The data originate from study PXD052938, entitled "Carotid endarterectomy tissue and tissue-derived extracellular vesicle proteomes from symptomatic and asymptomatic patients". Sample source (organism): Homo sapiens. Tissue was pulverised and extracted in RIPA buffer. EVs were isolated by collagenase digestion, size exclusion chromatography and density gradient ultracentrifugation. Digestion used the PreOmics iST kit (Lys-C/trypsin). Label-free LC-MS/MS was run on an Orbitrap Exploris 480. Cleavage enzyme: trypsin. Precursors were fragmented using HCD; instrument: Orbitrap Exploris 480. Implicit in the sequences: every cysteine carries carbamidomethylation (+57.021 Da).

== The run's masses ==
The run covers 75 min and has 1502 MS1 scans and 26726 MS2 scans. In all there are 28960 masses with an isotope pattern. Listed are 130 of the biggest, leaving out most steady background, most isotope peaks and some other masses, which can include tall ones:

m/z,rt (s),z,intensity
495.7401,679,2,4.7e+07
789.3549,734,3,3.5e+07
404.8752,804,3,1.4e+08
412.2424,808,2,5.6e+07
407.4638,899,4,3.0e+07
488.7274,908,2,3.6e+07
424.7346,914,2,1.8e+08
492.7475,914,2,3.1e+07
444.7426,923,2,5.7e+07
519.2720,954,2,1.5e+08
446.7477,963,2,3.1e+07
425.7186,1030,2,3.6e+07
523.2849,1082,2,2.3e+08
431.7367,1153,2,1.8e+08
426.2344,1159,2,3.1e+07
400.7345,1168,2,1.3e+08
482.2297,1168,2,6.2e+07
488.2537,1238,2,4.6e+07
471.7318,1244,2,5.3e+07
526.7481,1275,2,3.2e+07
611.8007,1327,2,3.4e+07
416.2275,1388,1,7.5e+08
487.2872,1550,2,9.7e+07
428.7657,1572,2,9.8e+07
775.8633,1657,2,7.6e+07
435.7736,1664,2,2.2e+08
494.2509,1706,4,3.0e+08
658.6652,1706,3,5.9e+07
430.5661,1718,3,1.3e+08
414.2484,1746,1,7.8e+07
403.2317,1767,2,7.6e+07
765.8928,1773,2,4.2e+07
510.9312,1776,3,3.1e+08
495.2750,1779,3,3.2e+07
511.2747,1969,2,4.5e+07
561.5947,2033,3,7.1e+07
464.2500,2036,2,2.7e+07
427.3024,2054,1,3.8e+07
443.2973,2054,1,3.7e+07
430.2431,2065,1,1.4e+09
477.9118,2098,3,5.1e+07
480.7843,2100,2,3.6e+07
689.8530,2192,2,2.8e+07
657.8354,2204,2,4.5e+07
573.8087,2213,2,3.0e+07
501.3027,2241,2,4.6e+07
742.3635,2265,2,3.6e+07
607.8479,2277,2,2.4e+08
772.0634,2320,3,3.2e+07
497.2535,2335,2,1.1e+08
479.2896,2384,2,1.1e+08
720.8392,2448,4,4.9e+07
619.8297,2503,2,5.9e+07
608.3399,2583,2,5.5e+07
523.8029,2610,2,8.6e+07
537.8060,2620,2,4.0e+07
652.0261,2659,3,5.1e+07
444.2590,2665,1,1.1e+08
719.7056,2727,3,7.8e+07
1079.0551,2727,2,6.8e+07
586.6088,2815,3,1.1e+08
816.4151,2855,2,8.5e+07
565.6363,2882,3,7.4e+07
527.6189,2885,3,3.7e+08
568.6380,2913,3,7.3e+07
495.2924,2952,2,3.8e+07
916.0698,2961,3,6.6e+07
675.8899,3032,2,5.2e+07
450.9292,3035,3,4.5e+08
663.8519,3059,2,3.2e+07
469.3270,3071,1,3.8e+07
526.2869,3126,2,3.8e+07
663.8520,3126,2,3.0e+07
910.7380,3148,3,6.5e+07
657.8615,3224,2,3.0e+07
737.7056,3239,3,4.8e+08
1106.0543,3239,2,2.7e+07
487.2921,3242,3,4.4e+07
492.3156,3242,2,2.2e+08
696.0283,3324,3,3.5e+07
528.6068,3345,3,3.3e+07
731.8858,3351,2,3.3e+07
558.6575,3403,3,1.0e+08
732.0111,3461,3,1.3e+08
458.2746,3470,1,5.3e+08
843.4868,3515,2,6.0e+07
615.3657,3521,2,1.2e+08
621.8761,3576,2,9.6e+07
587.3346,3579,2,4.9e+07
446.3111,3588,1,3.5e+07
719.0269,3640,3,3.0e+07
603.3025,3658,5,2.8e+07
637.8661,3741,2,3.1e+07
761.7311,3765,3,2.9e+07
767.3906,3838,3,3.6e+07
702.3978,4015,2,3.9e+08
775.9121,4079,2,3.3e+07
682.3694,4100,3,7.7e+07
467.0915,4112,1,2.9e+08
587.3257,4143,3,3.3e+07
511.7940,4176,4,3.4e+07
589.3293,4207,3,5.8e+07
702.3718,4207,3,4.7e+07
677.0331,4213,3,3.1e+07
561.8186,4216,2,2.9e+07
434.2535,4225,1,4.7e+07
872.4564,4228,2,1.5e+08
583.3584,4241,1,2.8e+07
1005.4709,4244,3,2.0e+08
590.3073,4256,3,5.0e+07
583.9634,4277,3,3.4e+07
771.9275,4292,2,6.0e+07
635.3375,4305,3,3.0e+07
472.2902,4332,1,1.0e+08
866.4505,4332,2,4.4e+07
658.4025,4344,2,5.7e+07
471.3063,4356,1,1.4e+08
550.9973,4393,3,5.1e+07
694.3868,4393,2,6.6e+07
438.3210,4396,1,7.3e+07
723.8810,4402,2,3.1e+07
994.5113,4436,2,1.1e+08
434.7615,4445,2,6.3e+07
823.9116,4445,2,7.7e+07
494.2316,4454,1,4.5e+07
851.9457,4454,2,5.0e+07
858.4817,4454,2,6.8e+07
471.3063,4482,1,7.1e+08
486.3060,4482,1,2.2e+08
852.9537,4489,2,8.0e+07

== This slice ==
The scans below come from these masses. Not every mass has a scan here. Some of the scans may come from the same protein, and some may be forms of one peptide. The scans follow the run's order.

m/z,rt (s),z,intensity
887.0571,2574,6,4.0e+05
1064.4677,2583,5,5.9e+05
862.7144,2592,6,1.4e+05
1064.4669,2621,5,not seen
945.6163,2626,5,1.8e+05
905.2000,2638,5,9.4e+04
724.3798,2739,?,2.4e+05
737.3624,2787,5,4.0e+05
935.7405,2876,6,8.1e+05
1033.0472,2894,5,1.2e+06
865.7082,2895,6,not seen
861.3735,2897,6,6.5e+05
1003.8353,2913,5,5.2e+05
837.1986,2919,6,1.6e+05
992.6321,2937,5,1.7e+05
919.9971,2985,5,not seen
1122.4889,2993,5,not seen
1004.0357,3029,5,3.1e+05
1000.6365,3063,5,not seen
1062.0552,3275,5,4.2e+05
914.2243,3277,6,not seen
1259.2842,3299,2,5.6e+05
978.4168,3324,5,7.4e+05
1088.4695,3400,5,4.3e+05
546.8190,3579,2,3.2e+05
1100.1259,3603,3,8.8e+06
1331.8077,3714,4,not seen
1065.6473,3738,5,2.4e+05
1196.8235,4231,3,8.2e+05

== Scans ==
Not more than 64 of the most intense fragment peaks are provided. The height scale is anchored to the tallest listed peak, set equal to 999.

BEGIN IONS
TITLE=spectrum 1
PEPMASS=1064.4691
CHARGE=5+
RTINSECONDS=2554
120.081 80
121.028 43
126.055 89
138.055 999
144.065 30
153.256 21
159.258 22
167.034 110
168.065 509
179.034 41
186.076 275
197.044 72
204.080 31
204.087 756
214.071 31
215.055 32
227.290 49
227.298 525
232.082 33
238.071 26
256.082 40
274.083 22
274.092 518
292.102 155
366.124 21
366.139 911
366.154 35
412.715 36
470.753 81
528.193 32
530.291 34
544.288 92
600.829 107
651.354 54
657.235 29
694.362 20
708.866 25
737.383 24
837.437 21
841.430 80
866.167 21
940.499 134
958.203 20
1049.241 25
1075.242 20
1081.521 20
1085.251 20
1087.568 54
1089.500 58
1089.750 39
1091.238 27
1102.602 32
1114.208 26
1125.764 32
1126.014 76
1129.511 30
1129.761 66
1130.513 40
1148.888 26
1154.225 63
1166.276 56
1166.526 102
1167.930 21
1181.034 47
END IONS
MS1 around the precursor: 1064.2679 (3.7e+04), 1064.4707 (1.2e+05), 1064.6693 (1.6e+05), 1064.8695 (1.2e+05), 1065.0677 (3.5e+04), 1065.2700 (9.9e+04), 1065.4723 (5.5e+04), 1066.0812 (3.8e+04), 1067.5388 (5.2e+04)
Fragment annotation: nothing assigned
Top hit: no confident match

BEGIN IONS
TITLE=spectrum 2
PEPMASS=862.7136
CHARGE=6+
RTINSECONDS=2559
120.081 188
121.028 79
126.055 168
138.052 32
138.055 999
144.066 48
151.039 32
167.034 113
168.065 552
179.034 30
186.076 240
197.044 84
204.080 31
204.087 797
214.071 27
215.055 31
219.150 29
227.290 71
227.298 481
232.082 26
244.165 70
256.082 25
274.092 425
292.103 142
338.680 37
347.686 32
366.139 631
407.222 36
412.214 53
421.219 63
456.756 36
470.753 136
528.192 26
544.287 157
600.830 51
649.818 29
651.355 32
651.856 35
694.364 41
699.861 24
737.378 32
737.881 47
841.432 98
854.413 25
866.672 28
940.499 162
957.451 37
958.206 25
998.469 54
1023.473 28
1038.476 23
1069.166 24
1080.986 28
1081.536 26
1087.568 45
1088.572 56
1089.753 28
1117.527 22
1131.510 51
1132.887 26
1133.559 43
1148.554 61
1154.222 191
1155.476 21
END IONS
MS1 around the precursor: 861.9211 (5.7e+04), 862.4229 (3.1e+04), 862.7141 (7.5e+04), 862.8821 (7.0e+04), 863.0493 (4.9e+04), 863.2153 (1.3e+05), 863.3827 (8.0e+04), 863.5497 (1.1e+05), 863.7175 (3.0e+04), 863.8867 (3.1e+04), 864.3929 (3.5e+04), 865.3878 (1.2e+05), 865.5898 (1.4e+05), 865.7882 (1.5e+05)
Fragment annotation: nothing assigned
Top hit: no reliable match

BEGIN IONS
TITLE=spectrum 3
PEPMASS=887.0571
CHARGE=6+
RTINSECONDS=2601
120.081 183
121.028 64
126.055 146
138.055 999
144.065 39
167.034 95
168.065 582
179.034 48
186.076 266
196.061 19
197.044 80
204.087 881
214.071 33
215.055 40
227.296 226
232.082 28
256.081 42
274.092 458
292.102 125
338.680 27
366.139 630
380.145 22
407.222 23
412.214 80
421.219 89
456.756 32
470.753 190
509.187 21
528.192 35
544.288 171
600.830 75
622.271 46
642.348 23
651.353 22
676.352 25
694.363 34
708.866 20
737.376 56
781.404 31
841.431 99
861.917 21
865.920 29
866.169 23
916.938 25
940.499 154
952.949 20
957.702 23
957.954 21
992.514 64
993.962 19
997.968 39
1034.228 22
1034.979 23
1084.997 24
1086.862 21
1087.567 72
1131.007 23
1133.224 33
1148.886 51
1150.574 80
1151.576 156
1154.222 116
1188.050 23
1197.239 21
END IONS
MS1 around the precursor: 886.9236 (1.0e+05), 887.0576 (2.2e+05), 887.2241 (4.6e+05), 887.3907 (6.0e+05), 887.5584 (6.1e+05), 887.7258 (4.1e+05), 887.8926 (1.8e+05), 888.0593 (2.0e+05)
Fragment annotation: nothing assigned
Top hit: none found

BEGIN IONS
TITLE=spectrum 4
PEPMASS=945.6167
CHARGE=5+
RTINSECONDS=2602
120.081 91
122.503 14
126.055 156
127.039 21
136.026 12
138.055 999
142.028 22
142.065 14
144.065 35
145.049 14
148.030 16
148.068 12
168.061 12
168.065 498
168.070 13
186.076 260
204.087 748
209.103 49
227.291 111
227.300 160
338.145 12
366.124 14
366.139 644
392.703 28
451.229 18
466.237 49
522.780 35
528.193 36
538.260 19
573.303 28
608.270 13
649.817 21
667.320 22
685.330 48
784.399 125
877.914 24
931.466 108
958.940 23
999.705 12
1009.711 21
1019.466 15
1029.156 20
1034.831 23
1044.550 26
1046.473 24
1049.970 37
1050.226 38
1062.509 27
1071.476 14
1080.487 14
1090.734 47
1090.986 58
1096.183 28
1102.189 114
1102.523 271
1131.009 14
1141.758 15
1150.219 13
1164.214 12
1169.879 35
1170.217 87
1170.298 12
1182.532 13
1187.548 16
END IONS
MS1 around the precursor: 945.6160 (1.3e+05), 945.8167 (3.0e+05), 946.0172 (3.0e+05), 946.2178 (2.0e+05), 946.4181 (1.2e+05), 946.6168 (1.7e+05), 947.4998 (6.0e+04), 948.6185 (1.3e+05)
Fragment annotation:
m/z 120.081: F immonium
m/z 138.055: HexNAc fragment oxonium
m/z 144.065: HexNAc fragment oxonium
m/z 168.065: HexNAc-2H2O oxonium
m/z 186.076: HexNAc-H2O oxonium
m/z 204.087: HexNAc oxonium
m/z 209.103: b2
m/z 338.145: b3
m/z 366.139: HexHexNAc oxonium
m/z 392.703: b7^2
m/z 451.229: b4
m/z 466.237: b8^2
m/z 522.780: b9^2
m/z 528.193: Hex2HexNAc oxonium
m/z 538.260: b5
m/z 573.303: b10^2
m/z 649.817: y11^2
m/z 667.320: b6-H2O
m/z 685.330: b6
m/z 784.399: b7
m/z 931.466: b8
m/z 1044.550: b9
m/z 1062.509: b20-NH3^2
m/z 1102.189: Y1^3
m/z 1102.523: Y1^3 isotope
m/z 1169.879: Y2^3
m/z 1170.217: Y2^3 isotope
Top hit: HAELSFVFLTDGVTGN[Glycan:HexNAc4Hex5]DSLHESAHSM[Oxidation]RK
Probability: 0.90
Close rivals: nothing close

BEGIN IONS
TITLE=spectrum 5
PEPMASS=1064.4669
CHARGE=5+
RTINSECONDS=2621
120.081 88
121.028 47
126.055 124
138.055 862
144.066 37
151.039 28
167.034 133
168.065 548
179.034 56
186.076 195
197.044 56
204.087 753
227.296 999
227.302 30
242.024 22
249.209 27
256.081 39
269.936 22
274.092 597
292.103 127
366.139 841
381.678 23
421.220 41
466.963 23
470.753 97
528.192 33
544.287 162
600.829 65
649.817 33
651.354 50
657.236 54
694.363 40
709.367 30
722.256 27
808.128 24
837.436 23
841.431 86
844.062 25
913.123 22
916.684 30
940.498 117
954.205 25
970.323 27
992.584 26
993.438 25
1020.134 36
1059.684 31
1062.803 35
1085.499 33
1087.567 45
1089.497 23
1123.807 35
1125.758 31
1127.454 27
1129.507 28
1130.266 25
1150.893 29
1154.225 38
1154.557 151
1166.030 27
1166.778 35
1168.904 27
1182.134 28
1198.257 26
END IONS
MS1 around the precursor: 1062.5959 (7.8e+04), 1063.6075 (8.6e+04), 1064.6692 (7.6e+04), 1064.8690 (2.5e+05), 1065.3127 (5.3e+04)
Fragment annotation:
m/z 120.081: F immonium
m/z 138.055: HexNAc fragment oxonium
m/z 144.066: HexNAc fragment oxonium
m/z 168.065: HexNAc-2H2O oxonium
m/z 186.076: HexNAc-H2O oxonium
m/z 204.087: HexNAc oxonium
m/z 366.139: HexHexNAc oxonium
m/z 421.220: b7^2
m/z 470.753: b8^2
m/z 528.192: Hex2HexNAc oxonium
m/z 544.287: b9^2
m/z 600.829: b10^2
m/z 649.817: y11^2
m/z 651.354: b11^2
m/z 694.363: b6
m/z 837.436: b15^2
m/z 841.431: b7
m/z 916.684: Y2^4
m/z 940.498: b8
m/z 1087.567: b9
m/z 1154.225: Y1^3
Top hit: RHAELSFVFLTDGVTGNDSLHESAHSM[Oxidation]RK, glycosylated (about 2061 Da of glycan, composition uncertain)
Probability: 0.90
Close rivals: nothing close

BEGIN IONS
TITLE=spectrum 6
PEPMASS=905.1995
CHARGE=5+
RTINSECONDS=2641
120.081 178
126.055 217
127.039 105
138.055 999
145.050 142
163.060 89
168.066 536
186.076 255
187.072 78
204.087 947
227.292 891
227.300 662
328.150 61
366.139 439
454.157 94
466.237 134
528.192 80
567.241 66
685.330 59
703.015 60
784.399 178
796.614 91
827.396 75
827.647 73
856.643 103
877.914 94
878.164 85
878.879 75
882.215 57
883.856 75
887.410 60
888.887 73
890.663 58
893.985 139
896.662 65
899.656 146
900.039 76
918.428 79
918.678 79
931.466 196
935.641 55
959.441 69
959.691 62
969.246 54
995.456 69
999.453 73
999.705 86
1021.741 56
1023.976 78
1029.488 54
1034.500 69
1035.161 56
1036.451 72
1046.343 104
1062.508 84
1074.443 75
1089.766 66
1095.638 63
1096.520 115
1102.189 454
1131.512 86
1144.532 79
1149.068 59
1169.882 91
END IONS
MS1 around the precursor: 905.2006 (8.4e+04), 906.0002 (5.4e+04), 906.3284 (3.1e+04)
Fragment annotation: nothing assigned
Top hit: no peptide assigned

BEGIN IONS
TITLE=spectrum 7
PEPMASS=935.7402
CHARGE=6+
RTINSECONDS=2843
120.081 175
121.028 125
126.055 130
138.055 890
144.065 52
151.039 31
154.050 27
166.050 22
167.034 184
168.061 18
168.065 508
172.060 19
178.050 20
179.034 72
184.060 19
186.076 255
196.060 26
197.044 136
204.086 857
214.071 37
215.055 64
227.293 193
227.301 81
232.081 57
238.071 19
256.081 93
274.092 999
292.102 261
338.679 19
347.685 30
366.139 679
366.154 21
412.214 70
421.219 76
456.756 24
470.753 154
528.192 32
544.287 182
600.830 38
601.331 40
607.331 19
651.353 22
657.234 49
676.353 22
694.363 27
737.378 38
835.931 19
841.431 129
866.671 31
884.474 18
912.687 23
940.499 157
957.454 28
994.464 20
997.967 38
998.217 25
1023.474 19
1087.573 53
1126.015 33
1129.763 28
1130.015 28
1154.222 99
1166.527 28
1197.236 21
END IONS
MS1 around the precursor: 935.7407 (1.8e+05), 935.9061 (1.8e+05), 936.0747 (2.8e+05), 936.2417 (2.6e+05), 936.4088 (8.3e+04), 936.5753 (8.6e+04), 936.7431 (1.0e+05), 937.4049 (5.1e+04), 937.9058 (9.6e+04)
Fragment annotation: nothing assigned
Top hit: unassigned

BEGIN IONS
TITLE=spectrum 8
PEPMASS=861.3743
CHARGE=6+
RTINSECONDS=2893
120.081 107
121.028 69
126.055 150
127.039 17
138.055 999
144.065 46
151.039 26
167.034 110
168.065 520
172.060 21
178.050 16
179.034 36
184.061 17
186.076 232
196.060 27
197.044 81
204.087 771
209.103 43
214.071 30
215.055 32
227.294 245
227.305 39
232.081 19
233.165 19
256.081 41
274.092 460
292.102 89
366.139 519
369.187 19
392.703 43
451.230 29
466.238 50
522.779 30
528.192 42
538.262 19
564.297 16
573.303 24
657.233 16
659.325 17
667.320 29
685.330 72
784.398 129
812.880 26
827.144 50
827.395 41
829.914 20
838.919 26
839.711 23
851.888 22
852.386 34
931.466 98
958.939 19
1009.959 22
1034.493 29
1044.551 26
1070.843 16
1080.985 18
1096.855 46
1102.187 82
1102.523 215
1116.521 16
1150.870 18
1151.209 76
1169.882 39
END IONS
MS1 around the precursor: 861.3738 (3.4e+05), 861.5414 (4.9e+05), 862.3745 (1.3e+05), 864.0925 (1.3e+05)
Fragment annotation:
m/z 120.081: F immonium
m/z 138.055: HexNAc fragment oxonium
m/z 144.065: HexNAc fragment oxonium
m/z 168.065: HexNAc-2H2O oxonium
m/z 186.076: HexNAc-H2O oxonium
m/z 204.087: HexNAc oxonium
m/z 209.103: b2
m/z 274.092: NeuAc-H2O oxonium
m/z 292.102: NeuAc oxonium
m/z 366.139: HexHexNAc oxonium
m/z 392.703: b7^2
m/z 451.230: b4
m/z 466.238: b8^2
m/z 522.779: b9^2
m/z 528.192: Hex2HexNAc oxonium
m/z 538.262: b5
m/z 564.297: b10-H2O^2
m/z 573.303: b10^2
m/z 657.233: HexHexNAcNeuAc oxonium
m/z 659.325: b12^2
m/z 667.320: b6-H2O
m/z 685.330: b6
m/z 784.398: b7
m/z 931.466: b8
m/z 1034.493: Y0^3
m/z 1044.551: b9
m/z 1102.187: Y1^3
m/z 1102.523: Y1^3 isotope
m/z 1150.870: Y1+Fuc^3
m/z 1151.209: Y1+Fuc^3 isotope
m/z 1169.882: Y2^3
Top hit: HAELSFVFLTDGVTGN[Glycan:HexNAc4Hex5Fuc1NeuAc1]DSLHESAHSM[Oxidation]RK selected as M+2
Probability: 0.90
Close rivals: nothing close

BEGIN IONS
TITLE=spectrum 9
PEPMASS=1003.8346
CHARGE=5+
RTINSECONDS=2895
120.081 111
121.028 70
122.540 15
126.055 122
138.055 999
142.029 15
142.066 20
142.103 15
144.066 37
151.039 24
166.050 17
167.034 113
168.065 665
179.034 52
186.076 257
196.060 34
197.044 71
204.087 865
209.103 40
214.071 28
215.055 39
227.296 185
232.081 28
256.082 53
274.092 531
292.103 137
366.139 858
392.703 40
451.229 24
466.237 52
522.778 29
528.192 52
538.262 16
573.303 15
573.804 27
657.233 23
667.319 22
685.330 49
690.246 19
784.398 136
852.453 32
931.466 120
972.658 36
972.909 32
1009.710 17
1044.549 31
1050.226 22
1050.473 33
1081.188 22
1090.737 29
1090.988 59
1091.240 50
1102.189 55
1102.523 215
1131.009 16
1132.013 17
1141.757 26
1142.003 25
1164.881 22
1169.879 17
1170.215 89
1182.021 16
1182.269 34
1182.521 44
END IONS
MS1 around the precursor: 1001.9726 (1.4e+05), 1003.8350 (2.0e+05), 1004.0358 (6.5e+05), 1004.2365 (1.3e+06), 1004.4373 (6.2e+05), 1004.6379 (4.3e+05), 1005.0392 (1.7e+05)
Fragment annotation:
m/z 120.081: F immonium
m/z 138.055: HexNAc fragment oxonium
m/z 144.066: HexNAc fragment oxonium
m/z 168.065: HexNAc-2H2O oxonium
m/z 186.076: HexNAc-H2O oxonium
m/z 204.087: HexNAc oxonium
m/z 209.103: b2
m/z 274.092: NeuAc-H2O oxonium
m/z 292.103: NeuAc oxonium
m/z 366.139: HexHexNAc oxonium
m/z 392.703: b7^2
m/z 451.229: b4
m/z 466.237: b8^2
m/z 522.778: b9^2
m/z 528.192: Hex2HexNAc oxonium
m/z 538.262: b5
m/z 573.303: b10^2
m/z 657.233: HexHexNAcNeuAc oxonium
m/z 667.319: b6-H2O
m/z 685.330: b6
m/z 784.398: b7
m/z 931.466: b8
m/z 1044.549: b9
m/z 1102.189: Y1^3
m/z 1169.879: Y2^3
Top hit: HAELSFVFLTDGVTGN[Glycan:HexNAc4Hex5NeuAc1]DSLHESAHSM[Oxidation]RK
Probability: 0.90
Close rivals: nothing close

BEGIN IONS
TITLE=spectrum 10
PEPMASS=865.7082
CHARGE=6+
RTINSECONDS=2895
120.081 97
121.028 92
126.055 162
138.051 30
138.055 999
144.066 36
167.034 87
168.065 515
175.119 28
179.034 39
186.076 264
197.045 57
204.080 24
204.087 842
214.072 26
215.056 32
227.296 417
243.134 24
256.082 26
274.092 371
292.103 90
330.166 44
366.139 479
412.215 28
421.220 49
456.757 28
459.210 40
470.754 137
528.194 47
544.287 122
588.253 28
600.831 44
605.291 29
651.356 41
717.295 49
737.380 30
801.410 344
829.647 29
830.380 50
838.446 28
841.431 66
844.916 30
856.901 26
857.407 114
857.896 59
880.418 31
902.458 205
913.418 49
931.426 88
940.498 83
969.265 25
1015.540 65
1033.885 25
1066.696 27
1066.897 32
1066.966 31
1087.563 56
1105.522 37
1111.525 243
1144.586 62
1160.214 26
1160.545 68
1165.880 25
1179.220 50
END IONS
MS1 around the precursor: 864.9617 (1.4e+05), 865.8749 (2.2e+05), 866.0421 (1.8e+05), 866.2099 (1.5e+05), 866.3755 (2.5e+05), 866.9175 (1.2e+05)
Fragment annotation:
m/z 120.081: F immonium
m/z 138.055: HexNAc fragment oxonium
m/z 144.066: HexNAc fragment oxonium
m/z 168.065: HexNAc-2H2O oxonium
m/z 175.119: y1
m/z 186.076: HexNAc-H2O oxonium
m/z 204.087: HexNAc oxonium
m/z 243.134: EL internal
m/z 274.092: NeuAc-H2O oxonium
m/z 292.103: NeuAc oxonium
m/z 330.166: ELS internal
m/z 366.139: HexHexNAc oxonium
m/z 412.215: b7-H2O^2
m/z 421.220: b7^2
m/z 470.754: b8^2
m/z 528.194: Hex2HexNAc oxonium
m/z 544.287: b9^2
m/z 600.831: b10^2
m/z 651.356: b11^2
m/z 737.380: b13^2
m/z 841.431: b7
m/z 940.498: b8
m/z 1087.563: b9
m/z 1111.525: Y1^3
m/z 1160.214: Y1+Fuc^3
m/z 1160.545: Y1+Fuc^3 isotope
m/z 1179.220: Y2^3
Top hit: RHAELSFVFLTDGVTGN[Glycan:HexNAc4Hex5Fuc1NeuAc1]DSLHESAHSM[Oxidation]R
Probability: 0.90
Close rivals: nothing close

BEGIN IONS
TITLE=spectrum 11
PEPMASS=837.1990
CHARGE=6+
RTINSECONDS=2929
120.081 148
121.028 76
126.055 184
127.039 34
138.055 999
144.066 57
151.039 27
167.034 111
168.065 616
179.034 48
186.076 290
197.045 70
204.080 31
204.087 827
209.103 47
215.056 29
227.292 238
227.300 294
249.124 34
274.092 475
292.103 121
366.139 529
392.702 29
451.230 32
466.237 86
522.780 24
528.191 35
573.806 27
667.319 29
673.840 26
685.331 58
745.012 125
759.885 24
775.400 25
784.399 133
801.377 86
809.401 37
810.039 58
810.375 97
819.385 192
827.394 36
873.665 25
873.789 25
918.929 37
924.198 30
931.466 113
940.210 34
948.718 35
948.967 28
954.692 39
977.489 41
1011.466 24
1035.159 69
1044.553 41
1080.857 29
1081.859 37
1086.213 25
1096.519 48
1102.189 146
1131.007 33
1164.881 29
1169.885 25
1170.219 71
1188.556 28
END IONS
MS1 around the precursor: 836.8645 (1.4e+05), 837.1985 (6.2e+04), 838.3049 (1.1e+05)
Fragment annotation:
m/z 120.081: F immonium
m/z 138.055: HexNAc fragment oxonium
m/z 144.066: HexNAc fragment oxonium
m/z 168.065: HexNAc-2H2O oxonium
m/z 186.076: HexNAc-H2O oxonium
m/z 204.087: HexNAc oxonium
m/z 209.103: b2
m/z 366.139: HexHexNAc oxonium
m/z 392.702: b7^2
m/z 451.230: b4
m/z 466.237: b8^2
m/z 522.780: b9^2
m/z 528.191: Hex2HexNAc oxonium
m/z 667.319: b6-H2O
m/z 685.331: b6
m/z 784.399: b7
m/z 931.466: b8
m/z 1044.553: b9
m/z 1102.189: Y1^3
m/z 1169.885: Y2^3
m/z 1170.219: Y2^3 isotope
Top hit: HAELSFVFLTDGVTGNDSLHESAHSM[Oxidation]RK plus an N-glycan near 1915 Da; its composition is open, taking the precursor as the M+2 isotope peak
Probability: 0.90
Close rivals: nothing close

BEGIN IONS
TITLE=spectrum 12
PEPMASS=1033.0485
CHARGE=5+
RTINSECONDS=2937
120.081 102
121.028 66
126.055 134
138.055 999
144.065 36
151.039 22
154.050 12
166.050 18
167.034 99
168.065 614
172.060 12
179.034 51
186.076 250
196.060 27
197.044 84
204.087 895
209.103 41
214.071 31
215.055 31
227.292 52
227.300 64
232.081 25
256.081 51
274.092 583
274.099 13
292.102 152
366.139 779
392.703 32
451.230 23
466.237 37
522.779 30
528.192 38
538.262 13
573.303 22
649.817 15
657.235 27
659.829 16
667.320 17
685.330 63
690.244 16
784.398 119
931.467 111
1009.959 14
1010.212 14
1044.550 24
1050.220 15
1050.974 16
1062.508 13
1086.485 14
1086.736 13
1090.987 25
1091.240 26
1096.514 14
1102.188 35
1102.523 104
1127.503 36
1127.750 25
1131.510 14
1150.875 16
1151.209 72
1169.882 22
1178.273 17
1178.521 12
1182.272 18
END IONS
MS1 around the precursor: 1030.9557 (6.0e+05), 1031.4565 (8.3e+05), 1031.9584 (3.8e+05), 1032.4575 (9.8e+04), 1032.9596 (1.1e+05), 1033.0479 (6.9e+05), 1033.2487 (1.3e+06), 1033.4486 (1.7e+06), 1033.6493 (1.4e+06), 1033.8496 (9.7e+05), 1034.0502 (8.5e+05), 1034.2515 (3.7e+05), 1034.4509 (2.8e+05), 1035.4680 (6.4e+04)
Fragment annotation:
m/z 120.081: F immonium
m/z 138.055: HexNAc fragment oxonium
m/z 144.065: HexNAc fragment oxonium
m/z 168.065: HexNAc-2H2O oxonium
m/z 186.076: HexNAc-H2O oxonium
m/z 204.087: HexNAc oxonium
m/z 209.103: b2
m/z 274.092: NeuAc-H2O oxonium
m/z 292.102: NeuAc oxonium
m/z 366.139: HexHexNAc oxonium
m/z 392.703: b7^2
m/z 451.230: b4
m/z 466.237: b8^2
m/z 522.779: b9^2
m/z 528.192: Hex2HexNAc oxonium
m/z 538.262: b5
m/z 573.303: b10^2
m/z 649.817: y11^2
m/z 657.235: HexHexNAcNeuAc oxonium
m/z 667.320: b6-H2O
m/z 685.330: b6
m/z 784.398: b7
m/z 931.467: b8
m/z 1044.550: b9
m/z 1062.508: b20-NH3^2
m/z 1102.188: Y1^3
m/z 1102.523: Y1^3 isotope
m/z 1150.875: Y1+Fuc^3
m/z 1169.882: Y2^3
Top hit: HAELSFVFLTDGVTGN[Glycan:HexNAc4Hex5Fuc1NeuAc1]DSLHESAHSM[Oxidation]RK
Probability: 0.90
Close rivals: nothing close

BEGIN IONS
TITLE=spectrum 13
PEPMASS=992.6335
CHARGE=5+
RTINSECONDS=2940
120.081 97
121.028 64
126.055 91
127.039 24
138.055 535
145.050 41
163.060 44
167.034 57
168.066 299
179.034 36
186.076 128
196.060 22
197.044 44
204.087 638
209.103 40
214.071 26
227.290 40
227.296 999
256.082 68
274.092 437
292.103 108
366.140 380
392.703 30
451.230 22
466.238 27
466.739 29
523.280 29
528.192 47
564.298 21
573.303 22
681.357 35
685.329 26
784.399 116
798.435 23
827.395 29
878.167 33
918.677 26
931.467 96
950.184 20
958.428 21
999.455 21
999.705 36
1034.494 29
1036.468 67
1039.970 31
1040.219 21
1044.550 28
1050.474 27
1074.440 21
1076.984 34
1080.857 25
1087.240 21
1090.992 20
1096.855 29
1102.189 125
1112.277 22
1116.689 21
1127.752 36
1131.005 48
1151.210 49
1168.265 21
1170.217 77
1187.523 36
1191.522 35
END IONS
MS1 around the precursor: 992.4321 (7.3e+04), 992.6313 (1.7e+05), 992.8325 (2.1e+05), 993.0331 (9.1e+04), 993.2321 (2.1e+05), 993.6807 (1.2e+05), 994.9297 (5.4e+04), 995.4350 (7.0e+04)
Fragment annotation:
m/z 120.081: F immonium
m/z 138.055: HexNAc fragment oxonium
m/z 168.066: HexNAc-2H2O oxonium
m/z 186.076: HexNAc-H2O oxonium
m/z 204.087: HexNAc oxonium
m/z 209.103: b2
m/z 366.140: HexHexNAc oxonium
m/z 392.703: b7^2
m/z 451.230: b4
m/z 466.238: b8^2
m/z 466.739: b8^2 isotope
m/z 528.192: Hex2HexNAc oxonium
m/z 564.298: b10-H2O^2
m/z 573.303: b10^2
m/z 685.329: b6
m/z 784.399: b7
m/z 931.467: b8
m/z 1034.494: Y0^3
m/z 1044.550: b9
m/z 1102.189: Y1^3
Top hit: HAELSFVFLTDGVTGNDSLHESAHSM[Oxidation]RK, glycosylated (about 1858 Da of glycan, composition uncertain)
Probability: 0.90
Close rivals: nothing close

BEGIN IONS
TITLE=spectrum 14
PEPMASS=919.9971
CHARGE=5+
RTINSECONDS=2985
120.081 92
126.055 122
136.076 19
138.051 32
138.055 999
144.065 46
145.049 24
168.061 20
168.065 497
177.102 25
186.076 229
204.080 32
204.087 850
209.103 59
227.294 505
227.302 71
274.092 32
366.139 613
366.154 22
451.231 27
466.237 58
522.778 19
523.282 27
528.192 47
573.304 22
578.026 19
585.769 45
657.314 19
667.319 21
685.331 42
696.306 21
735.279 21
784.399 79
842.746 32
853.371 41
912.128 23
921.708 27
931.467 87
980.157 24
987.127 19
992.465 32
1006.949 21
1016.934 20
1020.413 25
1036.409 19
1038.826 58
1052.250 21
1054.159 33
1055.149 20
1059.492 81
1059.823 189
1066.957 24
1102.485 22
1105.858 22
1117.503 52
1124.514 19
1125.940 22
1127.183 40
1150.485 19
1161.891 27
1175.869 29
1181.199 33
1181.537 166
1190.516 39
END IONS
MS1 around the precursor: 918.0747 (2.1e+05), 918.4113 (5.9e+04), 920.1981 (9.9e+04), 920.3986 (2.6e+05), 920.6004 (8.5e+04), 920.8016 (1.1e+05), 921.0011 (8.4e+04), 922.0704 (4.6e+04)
Fragment annotation:
m/z 120.081: F immonium
m/z 138.055: HexNAc fragment oxonium
m/z 144.065: HexNAc fragment oxonium
m/z 168.065: HexNAc-2H2O oxonium
m/z 186.076: HexNAc-H2O oxonium
m/z 204.087: HexNAc oxonium
m/z 209.103: b2
m/z 366.139: HexHexNAc oxonium
m/z 451.231: b4
m/z 466.237: b8^2
m/z 522.778: b9^2
m/z 528.192: Hex2HexNAc oxonium
m/z 573.304: b10^2
m/z 585.769: y10^2
m/z 667.319: b6-H2O
m/z 685.331: b6
m/z 784.399: b7
m/z 931.467: b8
m/z 1059.492: Y1^3
m/z 1059.823: Y1^3 isotope
m/z 1127.183: Y2^3
m/z 1181.199: Y3^3
Top hit: HAELSFVFLTDGVTGN[Glycan:HexNAc4Hex5]DSLHESAHSM[Oxidation]R
Probability: 0.90
Close rivals: nothing close

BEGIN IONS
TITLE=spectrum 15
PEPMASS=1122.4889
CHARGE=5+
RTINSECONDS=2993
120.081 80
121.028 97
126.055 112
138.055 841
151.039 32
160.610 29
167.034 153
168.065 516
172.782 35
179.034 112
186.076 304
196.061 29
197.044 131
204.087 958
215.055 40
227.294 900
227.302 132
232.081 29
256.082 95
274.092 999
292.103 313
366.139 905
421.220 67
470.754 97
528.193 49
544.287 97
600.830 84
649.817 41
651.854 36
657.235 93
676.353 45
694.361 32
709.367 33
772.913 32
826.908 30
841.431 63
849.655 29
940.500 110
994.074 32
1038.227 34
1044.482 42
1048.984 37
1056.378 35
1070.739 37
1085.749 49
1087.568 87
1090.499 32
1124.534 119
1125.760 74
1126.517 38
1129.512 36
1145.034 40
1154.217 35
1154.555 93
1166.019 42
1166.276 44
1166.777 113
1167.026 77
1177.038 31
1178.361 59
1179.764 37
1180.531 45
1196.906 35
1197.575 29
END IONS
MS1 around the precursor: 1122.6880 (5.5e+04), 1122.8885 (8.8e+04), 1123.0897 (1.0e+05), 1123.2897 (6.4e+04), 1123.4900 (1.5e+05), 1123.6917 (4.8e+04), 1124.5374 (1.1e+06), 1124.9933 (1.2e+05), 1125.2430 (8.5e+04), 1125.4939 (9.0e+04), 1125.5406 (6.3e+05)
Fragment annotation:
m/z 120.081: F immonium
m/z 138.055: HexNAc fragment oxonium
m/z 168.065: HexNAc-2H2O oxonium
m/z 186.076: HexNAc-H2O oxonium
m/z 204.087: HexNAc oxonium
m/z 366.139: HexHexNAc oxonium
m/z 421.220: b7^2
m/z 470.754: b8^2
m/z 528.193: Hex2HexNAc oxonium
m/z 544.287: b9^2
m/z 600.830: b10^2
m/z 649.817: y11^2
m/z 676.353: b6-H2O
m/z 694.361: b6
m/z 841.431: b7
m/z 940.500: b8
m/z 1038.227: Y5^4
m/z 1087.568: b9
m/z 1154.217: Y1^3
m/z 1154.555: Y1^3 isotope
Top hit: RHAELSFVFLTDGVTGNDSLHESAHSM[Oxidation]RK, glycosylated (about 2351 Da of glycan, composition uncertain)
Probability: 0.90
Close rivals: nothing close

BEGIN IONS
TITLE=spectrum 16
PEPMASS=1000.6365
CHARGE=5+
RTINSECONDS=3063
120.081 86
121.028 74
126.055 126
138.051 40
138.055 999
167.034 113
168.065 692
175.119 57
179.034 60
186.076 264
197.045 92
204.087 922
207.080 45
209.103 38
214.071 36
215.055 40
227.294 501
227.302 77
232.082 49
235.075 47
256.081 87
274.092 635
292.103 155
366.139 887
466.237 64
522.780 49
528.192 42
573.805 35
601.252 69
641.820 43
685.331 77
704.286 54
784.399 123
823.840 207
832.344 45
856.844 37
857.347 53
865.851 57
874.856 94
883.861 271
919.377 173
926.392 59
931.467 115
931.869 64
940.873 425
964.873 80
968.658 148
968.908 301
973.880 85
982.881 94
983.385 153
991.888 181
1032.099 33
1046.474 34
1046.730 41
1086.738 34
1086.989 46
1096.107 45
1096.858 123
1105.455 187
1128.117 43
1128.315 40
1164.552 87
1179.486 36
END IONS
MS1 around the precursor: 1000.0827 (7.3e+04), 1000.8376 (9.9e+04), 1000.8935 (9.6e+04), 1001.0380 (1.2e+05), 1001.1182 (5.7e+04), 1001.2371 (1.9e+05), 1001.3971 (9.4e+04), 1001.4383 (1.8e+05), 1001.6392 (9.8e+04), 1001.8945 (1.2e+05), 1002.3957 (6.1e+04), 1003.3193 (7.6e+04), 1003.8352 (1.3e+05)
Fragment annotation:
m/z 120.081: F immonium
m/z 138.055: HexNAc fragment oxonium
m/z 168.065: HexNAc-2H2O oxonium
m/z 186.076: HexNAc-H2O oxonium
m/z 204.087: HexNAc oxonium
m/z 209.103: b2
m/z 274.092: NeuAc-H2O oxonium
m/z 292.103: NeuAc oxonium
m/z 366.139: HexHexNAc oxonium
m/z 466.237: b8^2
m/z 522.780: b9^2
m/z 528.192: Hex2HexNAc oxonium
m/z 641.820: y11^2
m/z 685.331: b6
m/z 784.399: b7
m/z 931.467: b8
m/z 1096.858: Y1^3
m/z 1164.552: Y2^3
Top hit: HAELSFVFLTDGVTGN[Glycan:HexNAc4Hex5NeuAc1]DSLHESAHSMRK
Probability: 0.90
Close rivals: nothing close

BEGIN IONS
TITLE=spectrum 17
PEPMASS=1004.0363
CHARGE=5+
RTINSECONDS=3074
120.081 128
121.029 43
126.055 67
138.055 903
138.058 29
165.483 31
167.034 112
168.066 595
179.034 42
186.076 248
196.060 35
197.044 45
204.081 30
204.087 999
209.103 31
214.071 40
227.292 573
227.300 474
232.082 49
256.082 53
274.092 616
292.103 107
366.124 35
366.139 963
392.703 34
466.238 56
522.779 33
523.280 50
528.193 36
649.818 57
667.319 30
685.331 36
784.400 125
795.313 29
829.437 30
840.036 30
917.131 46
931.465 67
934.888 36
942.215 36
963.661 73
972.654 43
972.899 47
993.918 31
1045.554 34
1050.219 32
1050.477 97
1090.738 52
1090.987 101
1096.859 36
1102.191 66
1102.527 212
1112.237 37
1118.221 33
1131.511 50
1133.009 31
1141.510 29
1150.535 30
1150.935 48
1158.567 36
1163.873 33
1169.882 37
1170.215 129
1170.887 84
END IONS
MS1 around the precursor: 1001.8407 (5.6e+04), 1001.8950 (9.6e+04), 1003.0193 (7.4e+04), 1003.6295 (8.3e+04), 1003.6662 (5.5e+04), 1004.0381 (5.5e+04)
Fragment annotation:
m/z 120.081: F immonium
m/z 138.055: HexNAc fragment oxonium
m/z 168.066: HexNAc-2H2O oxonium
m/z 186.076: HexNAc-H2O oxonium
m/z 204.087: HexNAc oxonium
m/z 209.103: b2
m/z 274.092: NeuAc-H2O oxonium
m/z 292.103: NeuAc oxonium
m/z 366.139: HexHexNAc oxonium
m/z 392.703: b7^2
m/z 466.238: b8^2
m/z 522.779: b9^2
m/z 523.280: b9^2 isotope
m/z 528.193: Hex2HexNAc oxonium
m/z 649.818: y11^2
m/z 667.319: b6-H2O
m/z 685.331: b6
m/z 784.400: b7
m/z 931.465: b8
m/z 1102.191: Y1^3
m/z 1102.527: Y1^3 isotope
m/z 1150.535: y21-H2O^2
m/z 1169.882: Y2^3
m/z 1170.215: Y2^3 isotope
Top hit: HAELSFVFLTDGVTGN[Glycan:HexNAc4Hex5NeuAc1]DSLHESAHSM[Oxidation]RK selected as M+1
Probability: 0.90
Close rivals: nothing close

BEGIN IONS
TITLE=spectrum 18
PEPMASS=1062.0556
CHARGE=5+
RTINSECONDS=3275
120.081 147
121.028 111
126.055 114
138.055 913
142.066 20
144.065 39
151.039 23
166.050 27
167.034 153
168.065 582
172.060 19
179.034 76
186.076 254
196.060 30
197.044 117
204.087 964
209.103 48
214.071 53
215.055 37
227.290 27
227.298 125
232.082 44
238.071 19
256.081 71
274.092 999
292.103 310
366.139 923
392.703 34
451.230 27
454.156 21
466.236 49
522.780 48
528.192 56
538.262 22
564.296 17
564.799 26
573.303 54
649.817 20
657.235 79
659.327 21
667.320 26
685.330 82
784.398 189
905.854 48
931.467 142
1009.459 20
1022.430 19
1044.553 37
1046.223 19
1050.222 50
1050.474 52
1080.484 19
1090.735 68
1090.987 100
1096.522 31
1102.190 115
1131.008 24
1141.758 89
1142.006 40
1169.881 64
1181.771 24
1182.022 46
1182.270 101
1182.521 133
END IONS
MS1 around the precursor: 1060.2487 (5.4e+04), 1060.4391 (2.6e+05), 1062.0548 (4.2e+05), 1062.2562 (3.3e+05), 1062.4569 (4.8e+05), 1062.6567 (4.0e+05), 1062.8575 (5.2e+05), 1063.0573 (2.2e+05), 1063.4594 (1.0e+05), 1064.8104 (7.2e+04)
Fragment annotation:
m/z 120.081: F immonium
m/z 138.055: HexNAc fragment oxonium
m/z 144.065: HexNAc fragment oxonium
m/z 168.065: HexNAc-2H2O oxonium
m/z 186.076: HexNAc-H2O oxonium
m/z 204.087: HexNAc oxonium
m/z 209.103: b2
m/z 274.092: NeuAc-H2O oxonium
m/z 292.103: NeuAc oxonium
m/z 366.139: HexHexNAc oxonium
m/z 392.703: b7^2
m/z 451.230: b4
m/z 466.236: b8^2
m/z 522.780: b9^2
m/z 528.192: Hex2HexNAc oxonium
m/z 538.262: b5
m/z 564.296: b10-H2O^2
m/z 573.303: b10^2
m/z 649.817: y11^2
m/z 657.235: HexHexNAcNeuAc oxonium
m/z 659.327: b12^2
m/z 667.320: b6-H2O
m/z 685.330: b6
m/z 784.398: b7
m/z 931.467: b8
m/z 1044.553: b9
m/z 1102.190: Y1^3
m/z 1169.881: Y2^3
Top hit: HAELSFVFLTDGVTGN[Glycan:HexNAc4Hex5NeuAc2]DSLHESAHSM[Oxidation]RK
Probability: 0.90
Close rivals: nothing close

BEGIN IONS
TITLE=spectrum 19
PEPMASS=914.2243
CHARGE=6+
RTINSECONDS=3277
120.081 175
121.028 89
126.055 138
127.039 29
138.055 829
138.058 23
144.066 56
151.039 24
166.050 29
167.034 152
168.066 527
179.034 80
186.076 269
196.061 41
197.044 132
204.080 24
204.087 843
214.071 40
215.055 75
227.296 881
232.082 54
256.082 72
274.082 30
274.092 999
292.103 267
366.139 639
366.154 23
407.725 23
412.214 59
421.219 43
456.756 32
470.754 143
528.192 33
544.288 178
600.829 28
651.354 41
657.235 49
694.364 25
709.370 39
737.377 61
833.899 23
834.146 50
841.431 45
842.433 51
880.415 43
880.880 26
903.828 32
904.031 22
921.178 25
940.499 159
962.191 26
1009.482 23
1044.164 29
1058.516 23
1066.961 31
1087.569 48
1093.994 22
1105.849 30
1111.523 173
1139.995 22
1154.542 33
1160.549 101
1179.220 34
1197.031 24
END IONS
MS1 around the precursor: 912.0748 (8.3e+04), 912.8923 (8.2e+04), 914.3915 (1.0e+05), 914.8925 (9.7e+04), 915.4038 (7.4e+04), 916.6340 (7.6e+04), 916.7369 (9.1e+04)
Fragment annotation:
m/z 120.081: F immonium
m/z 138.055: HexNAc fragment oxonium
m/z 144.066: HexNAc fragment oxonium
m/z 168.066: HexNAc-2H2O oxonium
m/z 186.076: HexNAc-H2O oxonium
m/z 204.087: HexNAc oxonium
m/z 366.139: HexHexNAc oxonium
m/z 412.214: b7-H2O^2
m/z 421.219: b7^2
m/z 470.754: b8^2
m/z 528.192: Hex2HexNAc oxonium
m/z 544.288: b9^2
m/z 600.829: b10^2
m/z 651.354: b11^2
m/z 694.364: b6
m/z 737.377: b13^2
m/z 833.899: Y1^4
m/z 834.146: Y1^4 isotope
m/z 841.431: b7
m/z 940.499: b8
m/z 1087.569: b9
m/z 1111.523: Y1^3
m/z 1179.220: Y2^3
Top hit: RHAELSFVFLTDGVTGNDSLHESAHSM[Oxidation]R with an N-glycan of about 2351 Da, composition not settled
Probability: 0.90
Close rivals: nothing close

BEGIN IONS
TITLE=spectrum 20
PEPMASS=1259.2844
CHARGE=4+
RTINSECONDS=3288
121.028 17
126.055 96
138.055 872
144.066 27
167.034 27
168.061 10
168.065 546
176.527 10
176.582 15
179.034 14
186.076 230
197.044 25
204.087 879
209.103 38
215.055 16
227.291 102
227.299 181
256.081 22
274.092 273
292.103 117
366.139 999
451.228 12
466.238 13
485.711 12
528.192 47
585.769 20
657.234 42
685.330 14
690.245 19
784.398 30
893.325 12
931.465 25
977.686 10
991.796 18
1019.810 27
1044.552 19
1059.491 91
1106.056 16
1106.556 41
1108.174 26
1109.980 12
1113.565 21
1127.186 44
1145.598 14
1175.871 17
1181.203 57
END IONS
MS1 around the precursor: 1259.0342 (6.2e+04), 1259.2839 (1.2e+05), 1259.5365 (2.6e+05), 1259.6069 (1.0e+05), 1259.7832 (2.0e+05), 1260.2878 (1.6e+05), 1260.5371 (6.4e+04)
Fragment annotation:
m/z 138.055: HexNAc fragment oxonium
m/z 144.066: HexNAc fragment oxonium
m/z 168.065: HexNAc-2H2O oxonium
m/z 186.076: HexNAc-H2O oxonium
m/z 204.087: HexNAc oxonium
m/z 209.103: b2
m/z 274.092: NeuAc-H2O oxonium
m/z 292.103: NeuAc oxonium
m/z 366.139: HexHexNAc oxonium
m/z 451.228: b4
m/z 466.238: b8^2
m/z 485.711: y8^2
m/z 528.192: Hex2HexNAc oxonium
m/z 585.769: y10^2
m/z 657.234: HexHexNAcNeuAc oxonium
m/z 685.330: b6
m/z 784.398: b7
m/z 931.465: b8
m/z 991.796: Y0^3
m/z 1044.552: b9
m/z 1059.491: Y1^3
m/z 1108.174: Y1+Fuc^3
m/z 1127.186: Y2^3
m/z 1145.598: b10
m/z 1175.871: Y2+Fuc^3
m/z 1181.203: Y3^3
Top hit: HAELSFVFLTDGVTGN[Glycan:HexNAc4Hex5Fuc1NeuAc1]DSLHESAHSM[Oxidation]R selected as M+1
Probability: 0.90
Close rivals: nothing close

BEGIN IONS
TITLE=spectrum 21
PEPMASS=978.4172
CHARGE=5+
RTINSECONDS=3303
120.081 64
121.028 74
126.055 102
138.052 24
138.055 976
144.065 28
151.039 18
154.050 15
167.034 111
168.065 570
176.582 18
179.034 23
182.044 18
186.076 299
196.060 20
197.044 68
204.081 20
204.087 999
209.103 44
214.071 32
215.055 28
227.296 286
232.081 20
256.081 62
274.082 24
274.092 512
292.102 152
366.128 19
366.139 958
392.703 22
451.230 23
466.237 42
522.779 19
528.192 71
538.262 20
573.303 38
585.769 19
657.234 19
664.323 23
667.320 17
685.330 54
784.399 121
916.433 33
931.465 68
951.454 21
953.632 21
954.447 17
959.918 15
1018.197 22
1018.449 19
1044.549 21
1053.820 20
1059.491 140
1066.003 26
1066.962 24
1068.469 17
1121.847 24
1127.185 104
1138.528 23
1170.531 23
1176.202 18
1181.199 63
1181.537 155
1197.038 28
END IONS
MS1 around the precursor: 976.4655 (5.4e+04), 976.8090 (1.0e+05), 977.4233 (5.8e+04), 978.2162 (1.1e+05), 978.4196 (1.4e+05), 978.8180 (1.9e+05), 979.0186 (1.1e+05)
Fragment annotation:
m/z 120.081: F immonium
m/z 138.055: HexNAc fragment oxonium
m/z 144.065: HexNAc fragment oxonium
m/z 168.065: HexNAc-2H2O oxonium
m/z 186.076: HexNAc-H2O oxonium
m/z 204.087: HexNAc oxonium
m/z 209.103: b2
m/z 274.092: NeuAc-H2O oxonium
m/z 292.102: NeuAc oxonium
m/z 366.139: HexHexNAc oxonium
m/z 392.703: b7^2
m/z 451.230: b4
m/z 466.237: b8^2
m/z 522.779: b9^2
m/z 528.192: Hex2HexNAc oxonium
m/z 538.262: b5
m/z 573.303: b10^2
m/z 585.769: y10^2
m/z 657.234: HexHexNAcNeuAc oxonium
m/z 667.320: b6-H2O
m/z 685.330: b6
m/z 784.399: b7
m/z 931.465: b8
m/z 1044.549: b9
m/z 1059.491: Y1^3
m/z 1127.185: Y2^3
m/z 1170.531: y10
m/z 1181.199: Y3^3
m/z 1181.537: Y3^3 isotope
Top hit: HAELSFVFLTDGVTGN[Glycan:HexNAc4Hex5NeuAc1]DSLHESAHSM[Oxidation]R selected as M+1
Probability: 0.90
Close rivals: nothing close

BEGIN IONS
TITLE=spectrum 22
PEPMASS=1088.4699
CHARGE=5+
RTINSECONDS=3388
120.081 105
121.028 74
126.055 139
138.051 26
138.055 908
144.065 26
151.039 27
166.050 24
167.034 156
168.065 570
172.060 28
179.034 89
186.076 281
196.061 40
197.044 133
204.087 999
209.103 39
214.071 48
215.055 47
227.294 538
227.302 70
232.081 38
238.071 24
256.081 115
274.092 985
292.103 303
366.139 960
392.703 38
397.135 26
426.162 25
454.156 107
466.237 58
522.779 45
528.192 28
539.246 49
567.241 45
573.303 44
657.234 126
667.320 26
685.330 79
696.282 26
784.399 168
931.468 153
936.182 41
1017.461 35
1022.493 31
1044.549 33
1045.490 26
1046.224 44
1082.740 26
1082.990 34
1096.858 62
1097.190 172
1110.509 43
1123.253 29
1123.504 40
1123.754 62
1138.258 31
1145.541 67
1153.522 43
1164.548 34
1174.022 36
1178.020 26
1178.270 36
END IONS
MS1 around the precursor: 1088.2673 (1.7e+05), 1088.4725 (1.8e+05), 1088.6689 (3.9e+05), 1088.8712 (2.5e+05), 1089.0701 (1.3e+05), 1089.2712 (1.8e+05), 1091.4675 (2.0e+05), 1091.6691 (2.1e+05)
Fragment annotation:
m/z 120.081: F immonium
m/z 138.055: HexNAc fragment oxonium
m/z 144.065: HexNAc fragment oxonium
m/z 168.065: HexNAc-2H2O oxonium
m/z 186.076: HexNAc-H2O oxonium
m/z 204.087: HexNAc oxonium
m/z 209.103: b2
m/z 274.092: NeuAc-H2O oxonium
m/z 292.103: NeuAc oxonium
m/z 366.139: HexHexNAc oxonium
m/z 392.703: b7^2
m/z 466.237: b8^2
m/z 522.779: b9^2
m/z 528.192: Hex2HexNAc oxonium
m/z 573.303: b10^2
m/z 657.234: HexHexNAcNeuAc oxonium
m/z 667.320: b6-H2O
m/z 685.330: b6
m/z 784.399: b7
m/z 931.468: b8
m/z 1044.549: b9
m/z 1096.858: Y1^3
m/z 1097.190: Y1^3 isotope
m/z 1145.541: Y1+Fuc^3
m/z 1164.548: Y2^3
Top hit: HAELSFVFLTDGVTGN[Glycan:HexNAc4Hex5Fuc1NeuAc2]DSLHESAHSMRK selected as M+2
Probability: 0.90
Close rivals: nothing close

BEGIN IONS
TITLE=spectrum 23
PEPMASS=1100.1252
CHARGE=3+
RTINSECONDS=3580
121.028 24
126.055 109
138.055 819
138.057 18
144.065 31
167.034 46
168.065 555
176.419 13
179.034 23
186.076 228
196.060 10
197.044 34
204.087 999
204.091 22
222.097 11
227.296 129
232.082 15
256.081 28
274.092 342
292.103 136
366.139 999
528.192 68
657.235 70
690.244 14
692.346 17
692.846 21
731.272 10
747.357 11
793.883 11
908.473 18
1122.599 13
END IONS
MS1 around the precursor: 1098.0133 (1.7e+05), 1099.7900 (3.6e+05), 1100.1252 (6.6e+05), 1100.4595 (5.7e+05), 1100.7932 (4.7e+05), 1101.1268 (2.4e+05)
Fragment annotation: nothing assigned
Top hit: unassigned

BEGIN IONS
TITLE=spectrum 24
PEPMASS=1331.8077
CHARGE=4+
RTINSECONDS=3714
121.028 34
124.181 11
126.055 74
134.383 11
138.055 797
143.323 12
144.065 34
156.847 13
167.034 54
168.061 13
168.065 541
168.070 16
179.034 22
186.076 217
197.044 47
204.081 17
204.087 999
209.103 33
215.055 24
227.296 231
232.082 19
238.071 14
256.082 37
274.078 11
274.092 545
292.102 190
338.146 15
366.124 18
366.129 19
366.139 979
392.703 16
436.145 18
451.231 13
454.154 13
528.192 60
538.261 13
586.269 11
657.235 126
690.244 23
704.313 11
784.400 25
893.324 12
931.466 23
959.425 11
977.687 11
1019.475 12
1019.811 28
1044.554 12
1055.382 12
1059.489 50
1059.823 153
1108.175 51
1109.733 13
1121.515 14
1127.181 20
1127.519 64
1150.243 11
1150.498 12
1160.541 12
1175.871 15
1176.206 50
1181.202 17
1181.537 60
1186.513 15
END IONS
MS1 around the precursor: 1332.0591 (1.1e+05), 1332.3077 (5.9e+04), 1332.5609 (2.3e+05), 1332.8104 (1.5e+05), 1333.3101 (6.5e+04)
Fragment annotation:
m/z 138.055: HexNAc fragment oxonium
m/z 144.065: HexNAc fragment oxonium
m/z 168.065: HexNAc-2H2O oxonium
m/z 186.076: HexNAc-H2O oxonium
m/z 204.087: HexNAc oxonium
m/z 209.103: b2
m/z 274.092: NeuAc-H2O oxonium
m/z 292.102: NeuAc oxonium
m/z 338.146: b3
m/z 366.139: HexHexNAc oxonium
m/z 392.703: b7^2
m/z 451.231: b4
m/z 528.192: Hex2HexNAc oxonium
m/z 538.261: b5
m/z 657.235: HexHexNAcNeuAc oxonium
m/z 704.313: y6
m/z 784.400: b7
m/z 931.466: b8
m/z 1044.554: b9
m/z 1059.489: Y1^3
m/z 1059.823: Y1^3 isotope
m/z 1108.175: Y1+Fuc^3
m/z 1127.181: Y2^3
m/z 1127.519: Y2^3 isotope
m/z 1175.871: Y2+Fuc^3
m/z 1176.206: Y2+Fuc^3 isotope
m/z 1181.202: Y3^3
m/z 1181.537: Y3^3 isotope
Top hit: HAELSFVFLTDGVTGN[Glycan:HexNAc4Hex5Fuc1NeuAc2]DSLHESAHSM[Oxidation]R
Probability: 0.90
Close rivals: nothing close

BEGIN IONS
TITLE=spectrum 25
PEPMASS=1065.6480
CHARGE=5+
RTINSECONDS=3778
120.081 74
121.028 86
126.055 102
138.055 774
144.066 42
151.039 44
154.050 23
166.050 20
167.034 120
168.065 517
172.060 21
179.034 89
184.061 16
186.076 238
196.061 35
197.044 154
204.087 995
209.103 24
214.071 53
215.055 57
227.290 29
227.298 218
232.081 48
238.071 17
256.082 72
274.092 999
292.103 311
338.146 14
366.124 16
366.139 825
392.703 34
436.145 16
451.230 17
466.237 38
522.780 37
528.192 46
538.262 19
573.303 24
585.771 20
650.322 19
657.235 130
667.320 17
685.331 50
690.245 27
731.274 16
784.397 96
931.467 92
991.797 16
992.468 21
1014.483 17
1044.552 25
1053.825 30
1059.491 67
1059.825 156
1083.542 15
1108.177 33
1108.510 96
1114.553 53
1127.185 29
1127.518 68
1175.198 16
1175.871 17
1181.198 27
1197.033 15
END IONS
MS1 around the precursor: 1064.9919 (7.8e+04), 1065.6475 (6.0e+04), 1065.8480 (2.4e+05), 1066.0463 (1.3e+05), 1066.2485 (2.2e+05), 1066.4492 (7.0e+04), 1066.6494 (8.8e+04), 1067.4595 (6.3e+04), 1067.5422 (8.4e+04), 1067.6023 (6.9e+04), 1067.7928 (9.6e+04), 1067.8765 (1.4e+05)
Fragment annotation:
m/z 120.081: F immonium
m/z 138.055: HexNAc fragment oxonium
m/z 144.066: HexNAc fragment oxonium
m/z 168.065: HexNAc-2H2O oxonium
m/z 186.076: HexNAc-H2O oxonium
m/z 204.087: HexNAc oxonium
m/z 209.103: b2
m/z 274.092: NeuAc-H2O oxonium
m/z 292.103: NeuAc oxonium
m/z 338.146: b3
m/z 366.139: HexHexNAc oxonium
m/z 392.703: b7^2
m/z 451.230: b4
m/z 466.237: b8^2
m/z 522.780: b9^2
m/z 528.192: Hex2HexNAc oxonium
m/z 538.262: b5
m/z 573.303: b10^2
m/z 585.771: y10^2
m/z 650.322: b12-H2O^2
m/z 657.235: HexHexNAcNeuAc oxonium
m/z 667.320: b6-H2O
m/z 685.331: b6
m/z 784.397: b7
m/z 931.467: b8
m/z 991.797: Y0^3
m/z 1044.552: b9
m/z 1059.491: Y1^3
m/z 1059.825: Y1^3 isotope
m/z 1108.177: Y1+Fuc^3
m/z 1108.510: Y1+Fuc^3 isotope
m/z 1127.185: Y2^3
m/z 1127.518: Y2^3 isotope
m/z 1175.871: Y2+Fuc^3
m/z 1181.198: Y3^3
Top hit: HAELSFVFLTDGVTGN[Glycan:HexNAc4Hex5Fuc1NeuAc2]DSLHESAHSM[Oxidation]R
Probability: 0.90
Close rivals: nothing close

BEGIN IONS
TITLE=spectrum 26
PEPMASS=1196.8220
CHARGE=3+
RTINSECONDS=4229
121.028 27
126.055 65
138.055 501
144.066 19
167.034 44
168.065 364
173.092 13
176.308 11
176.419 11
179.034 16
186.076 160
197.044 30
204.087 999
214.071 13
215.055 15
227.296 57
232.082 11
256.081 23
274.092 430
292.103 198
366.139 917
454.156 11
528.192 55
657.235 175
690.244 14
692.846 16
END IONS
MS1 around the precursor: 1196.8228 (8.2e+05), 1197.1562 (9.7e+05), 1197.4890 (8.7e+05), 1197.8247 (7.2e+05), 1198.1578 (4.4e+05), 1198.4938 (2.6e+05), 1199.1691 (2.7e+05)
Fragment annotation: nothing assigned
Top hit: unidentified

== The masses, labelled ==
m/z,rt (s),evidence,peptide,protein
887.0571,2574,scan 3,unknown,-
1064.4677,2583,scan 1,unknown,-
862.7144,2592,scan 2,unknown,-
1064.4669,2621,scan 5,RHAELSFVFLTDGVTGNDSLHESAHSM[Oxidation]RK carrying about 2061 Da of N-glycan of unsettled composition,COL6A2
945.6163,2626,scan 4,HAELSFVFLTDGVTGN[Glycan:HexNAc4Hex5]DSLHESAHSM[Oxidation]RK,COL6A2
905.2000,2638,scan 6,unknown,-
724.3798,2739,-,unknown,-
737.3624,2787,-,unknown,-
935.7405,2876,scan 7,unknown,-
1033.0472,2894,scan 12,HAELSFVFLTDGVTGN[Glycan:HexNAc4Hex5Fuc1NeuAc1]DSLHESAHSM[Oxidation]RK,COL6A2
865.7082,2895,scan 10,RHAELSFVFLTDGVTGN[Glycan:HexNAc4Hex5Fuc1NeuAc1]DSLHESAHSM[Oxidation]R,COL6A2
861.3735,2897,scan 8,HAELSFVFLTDGVTGN[Glycan:HexNAc4Hex5Fuc1NeuAc1]DSLHESAHSM[Oxidation]RK selected as M+2,COL6A2
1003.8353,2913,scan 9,HAELSFVFLTDGVTGN[Glycan:HexNAc4Hex5NeuAc1]DSLHESAHSM[Oxidation]RK,COL6A2
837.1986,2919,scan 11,"HAELSFVFLTDGVTGNDSLHESAHSM[Oxidation]RK, glycosylated (about 1915 Da of glycan, composition uncertain), taking the precursor as the M+2 isotope peak",COL6A2
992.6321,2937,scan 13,"HAELSFVFLTDGVTGNDSLHESAHSM[Oxidation]RK with an N-glycan of about 1858 Da, composition not settled",COL6A2
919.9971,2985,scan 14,HAELSFVFLTDGVTGN[Glycan:HexNAc4Hex5]DSLHESAHSM[Oxidation]R,COL6A2
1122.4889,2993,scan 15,"RHAELSFVFLTDGVTGNDSLHESAHSM[Oxidation]RK, glycosylated (about 2351 Da of glycan, composition uncertain)",COL6A2
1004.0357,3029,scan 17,HAELSFVFLTDGVTGN[Glycan:HexNAc4Hex5NeuAc1]DSLHESAHSM[Oxidation]RK selected as M+1,COL6A2
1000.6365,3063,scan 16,HAELSFVFLTDGVTGN[Glycan:HexNAc4Hex5NeuAc1]DSLHESAHSMRK,COL6A2
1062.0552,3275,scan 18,HAELSFVFLTDGVTGN[Glycan:HexNAc4Hex5NeuAc2]DSLHESAHSM[Oxidation]RK,COL6A2
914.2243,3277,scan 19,"RHAELSFVFLTDGVTGNDSLHESAHSM[Oxidation]R with an N-glycan of about 2351 Da, composition not settled",COL6A2
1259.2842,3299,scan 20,HAELSFVFLTDGVTGN[Glycan:HexNAc4Hex5Fuc1NeuAc1]DSLHESAHSM[Oxidation]R selected as M+1,COL6A2
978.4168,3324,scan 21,HAELSFVFLTDGVTGN[Glycan:HexNAc4Hex5NeuAc1]DSLHESAHSM[Oxidation]R selected as M+1,COL6A2
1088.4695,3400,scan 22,HAELSFVFLTDGVTGN[Glycan:HexNAc4Hex5Fuc1NeuAc2]DSLHESAHSMRK selected as M+2,COL6A2
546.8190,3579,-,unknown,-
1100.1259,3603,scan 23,unknown,-
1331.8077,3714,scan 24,HAELSFVFLTDGVTGN[Glycan:HexNAc4Hex5Fuc1NeuAc2]DSLHESAHSM[Oxidation]R,COL6A2
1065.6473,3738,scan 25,HAELSFVFLTDGVTGN[Glycan:HexNAc4Hex5Fuc1NeuAc2]DSLHESAHSM[Oxidation]R,COL6A2
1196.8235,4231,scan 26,unknown,-

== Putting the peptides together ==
- Scans 4, 5, 8, 9, 10, 11, 12, 13, 14, 15, 16, 17, 18, 19, 20, 21, 22, 24 and 25: 4 peptides of Collagen alpha-2(VI) chain (COL6A2, P12110). These scans cover residues 938-966 of its 1019 residues.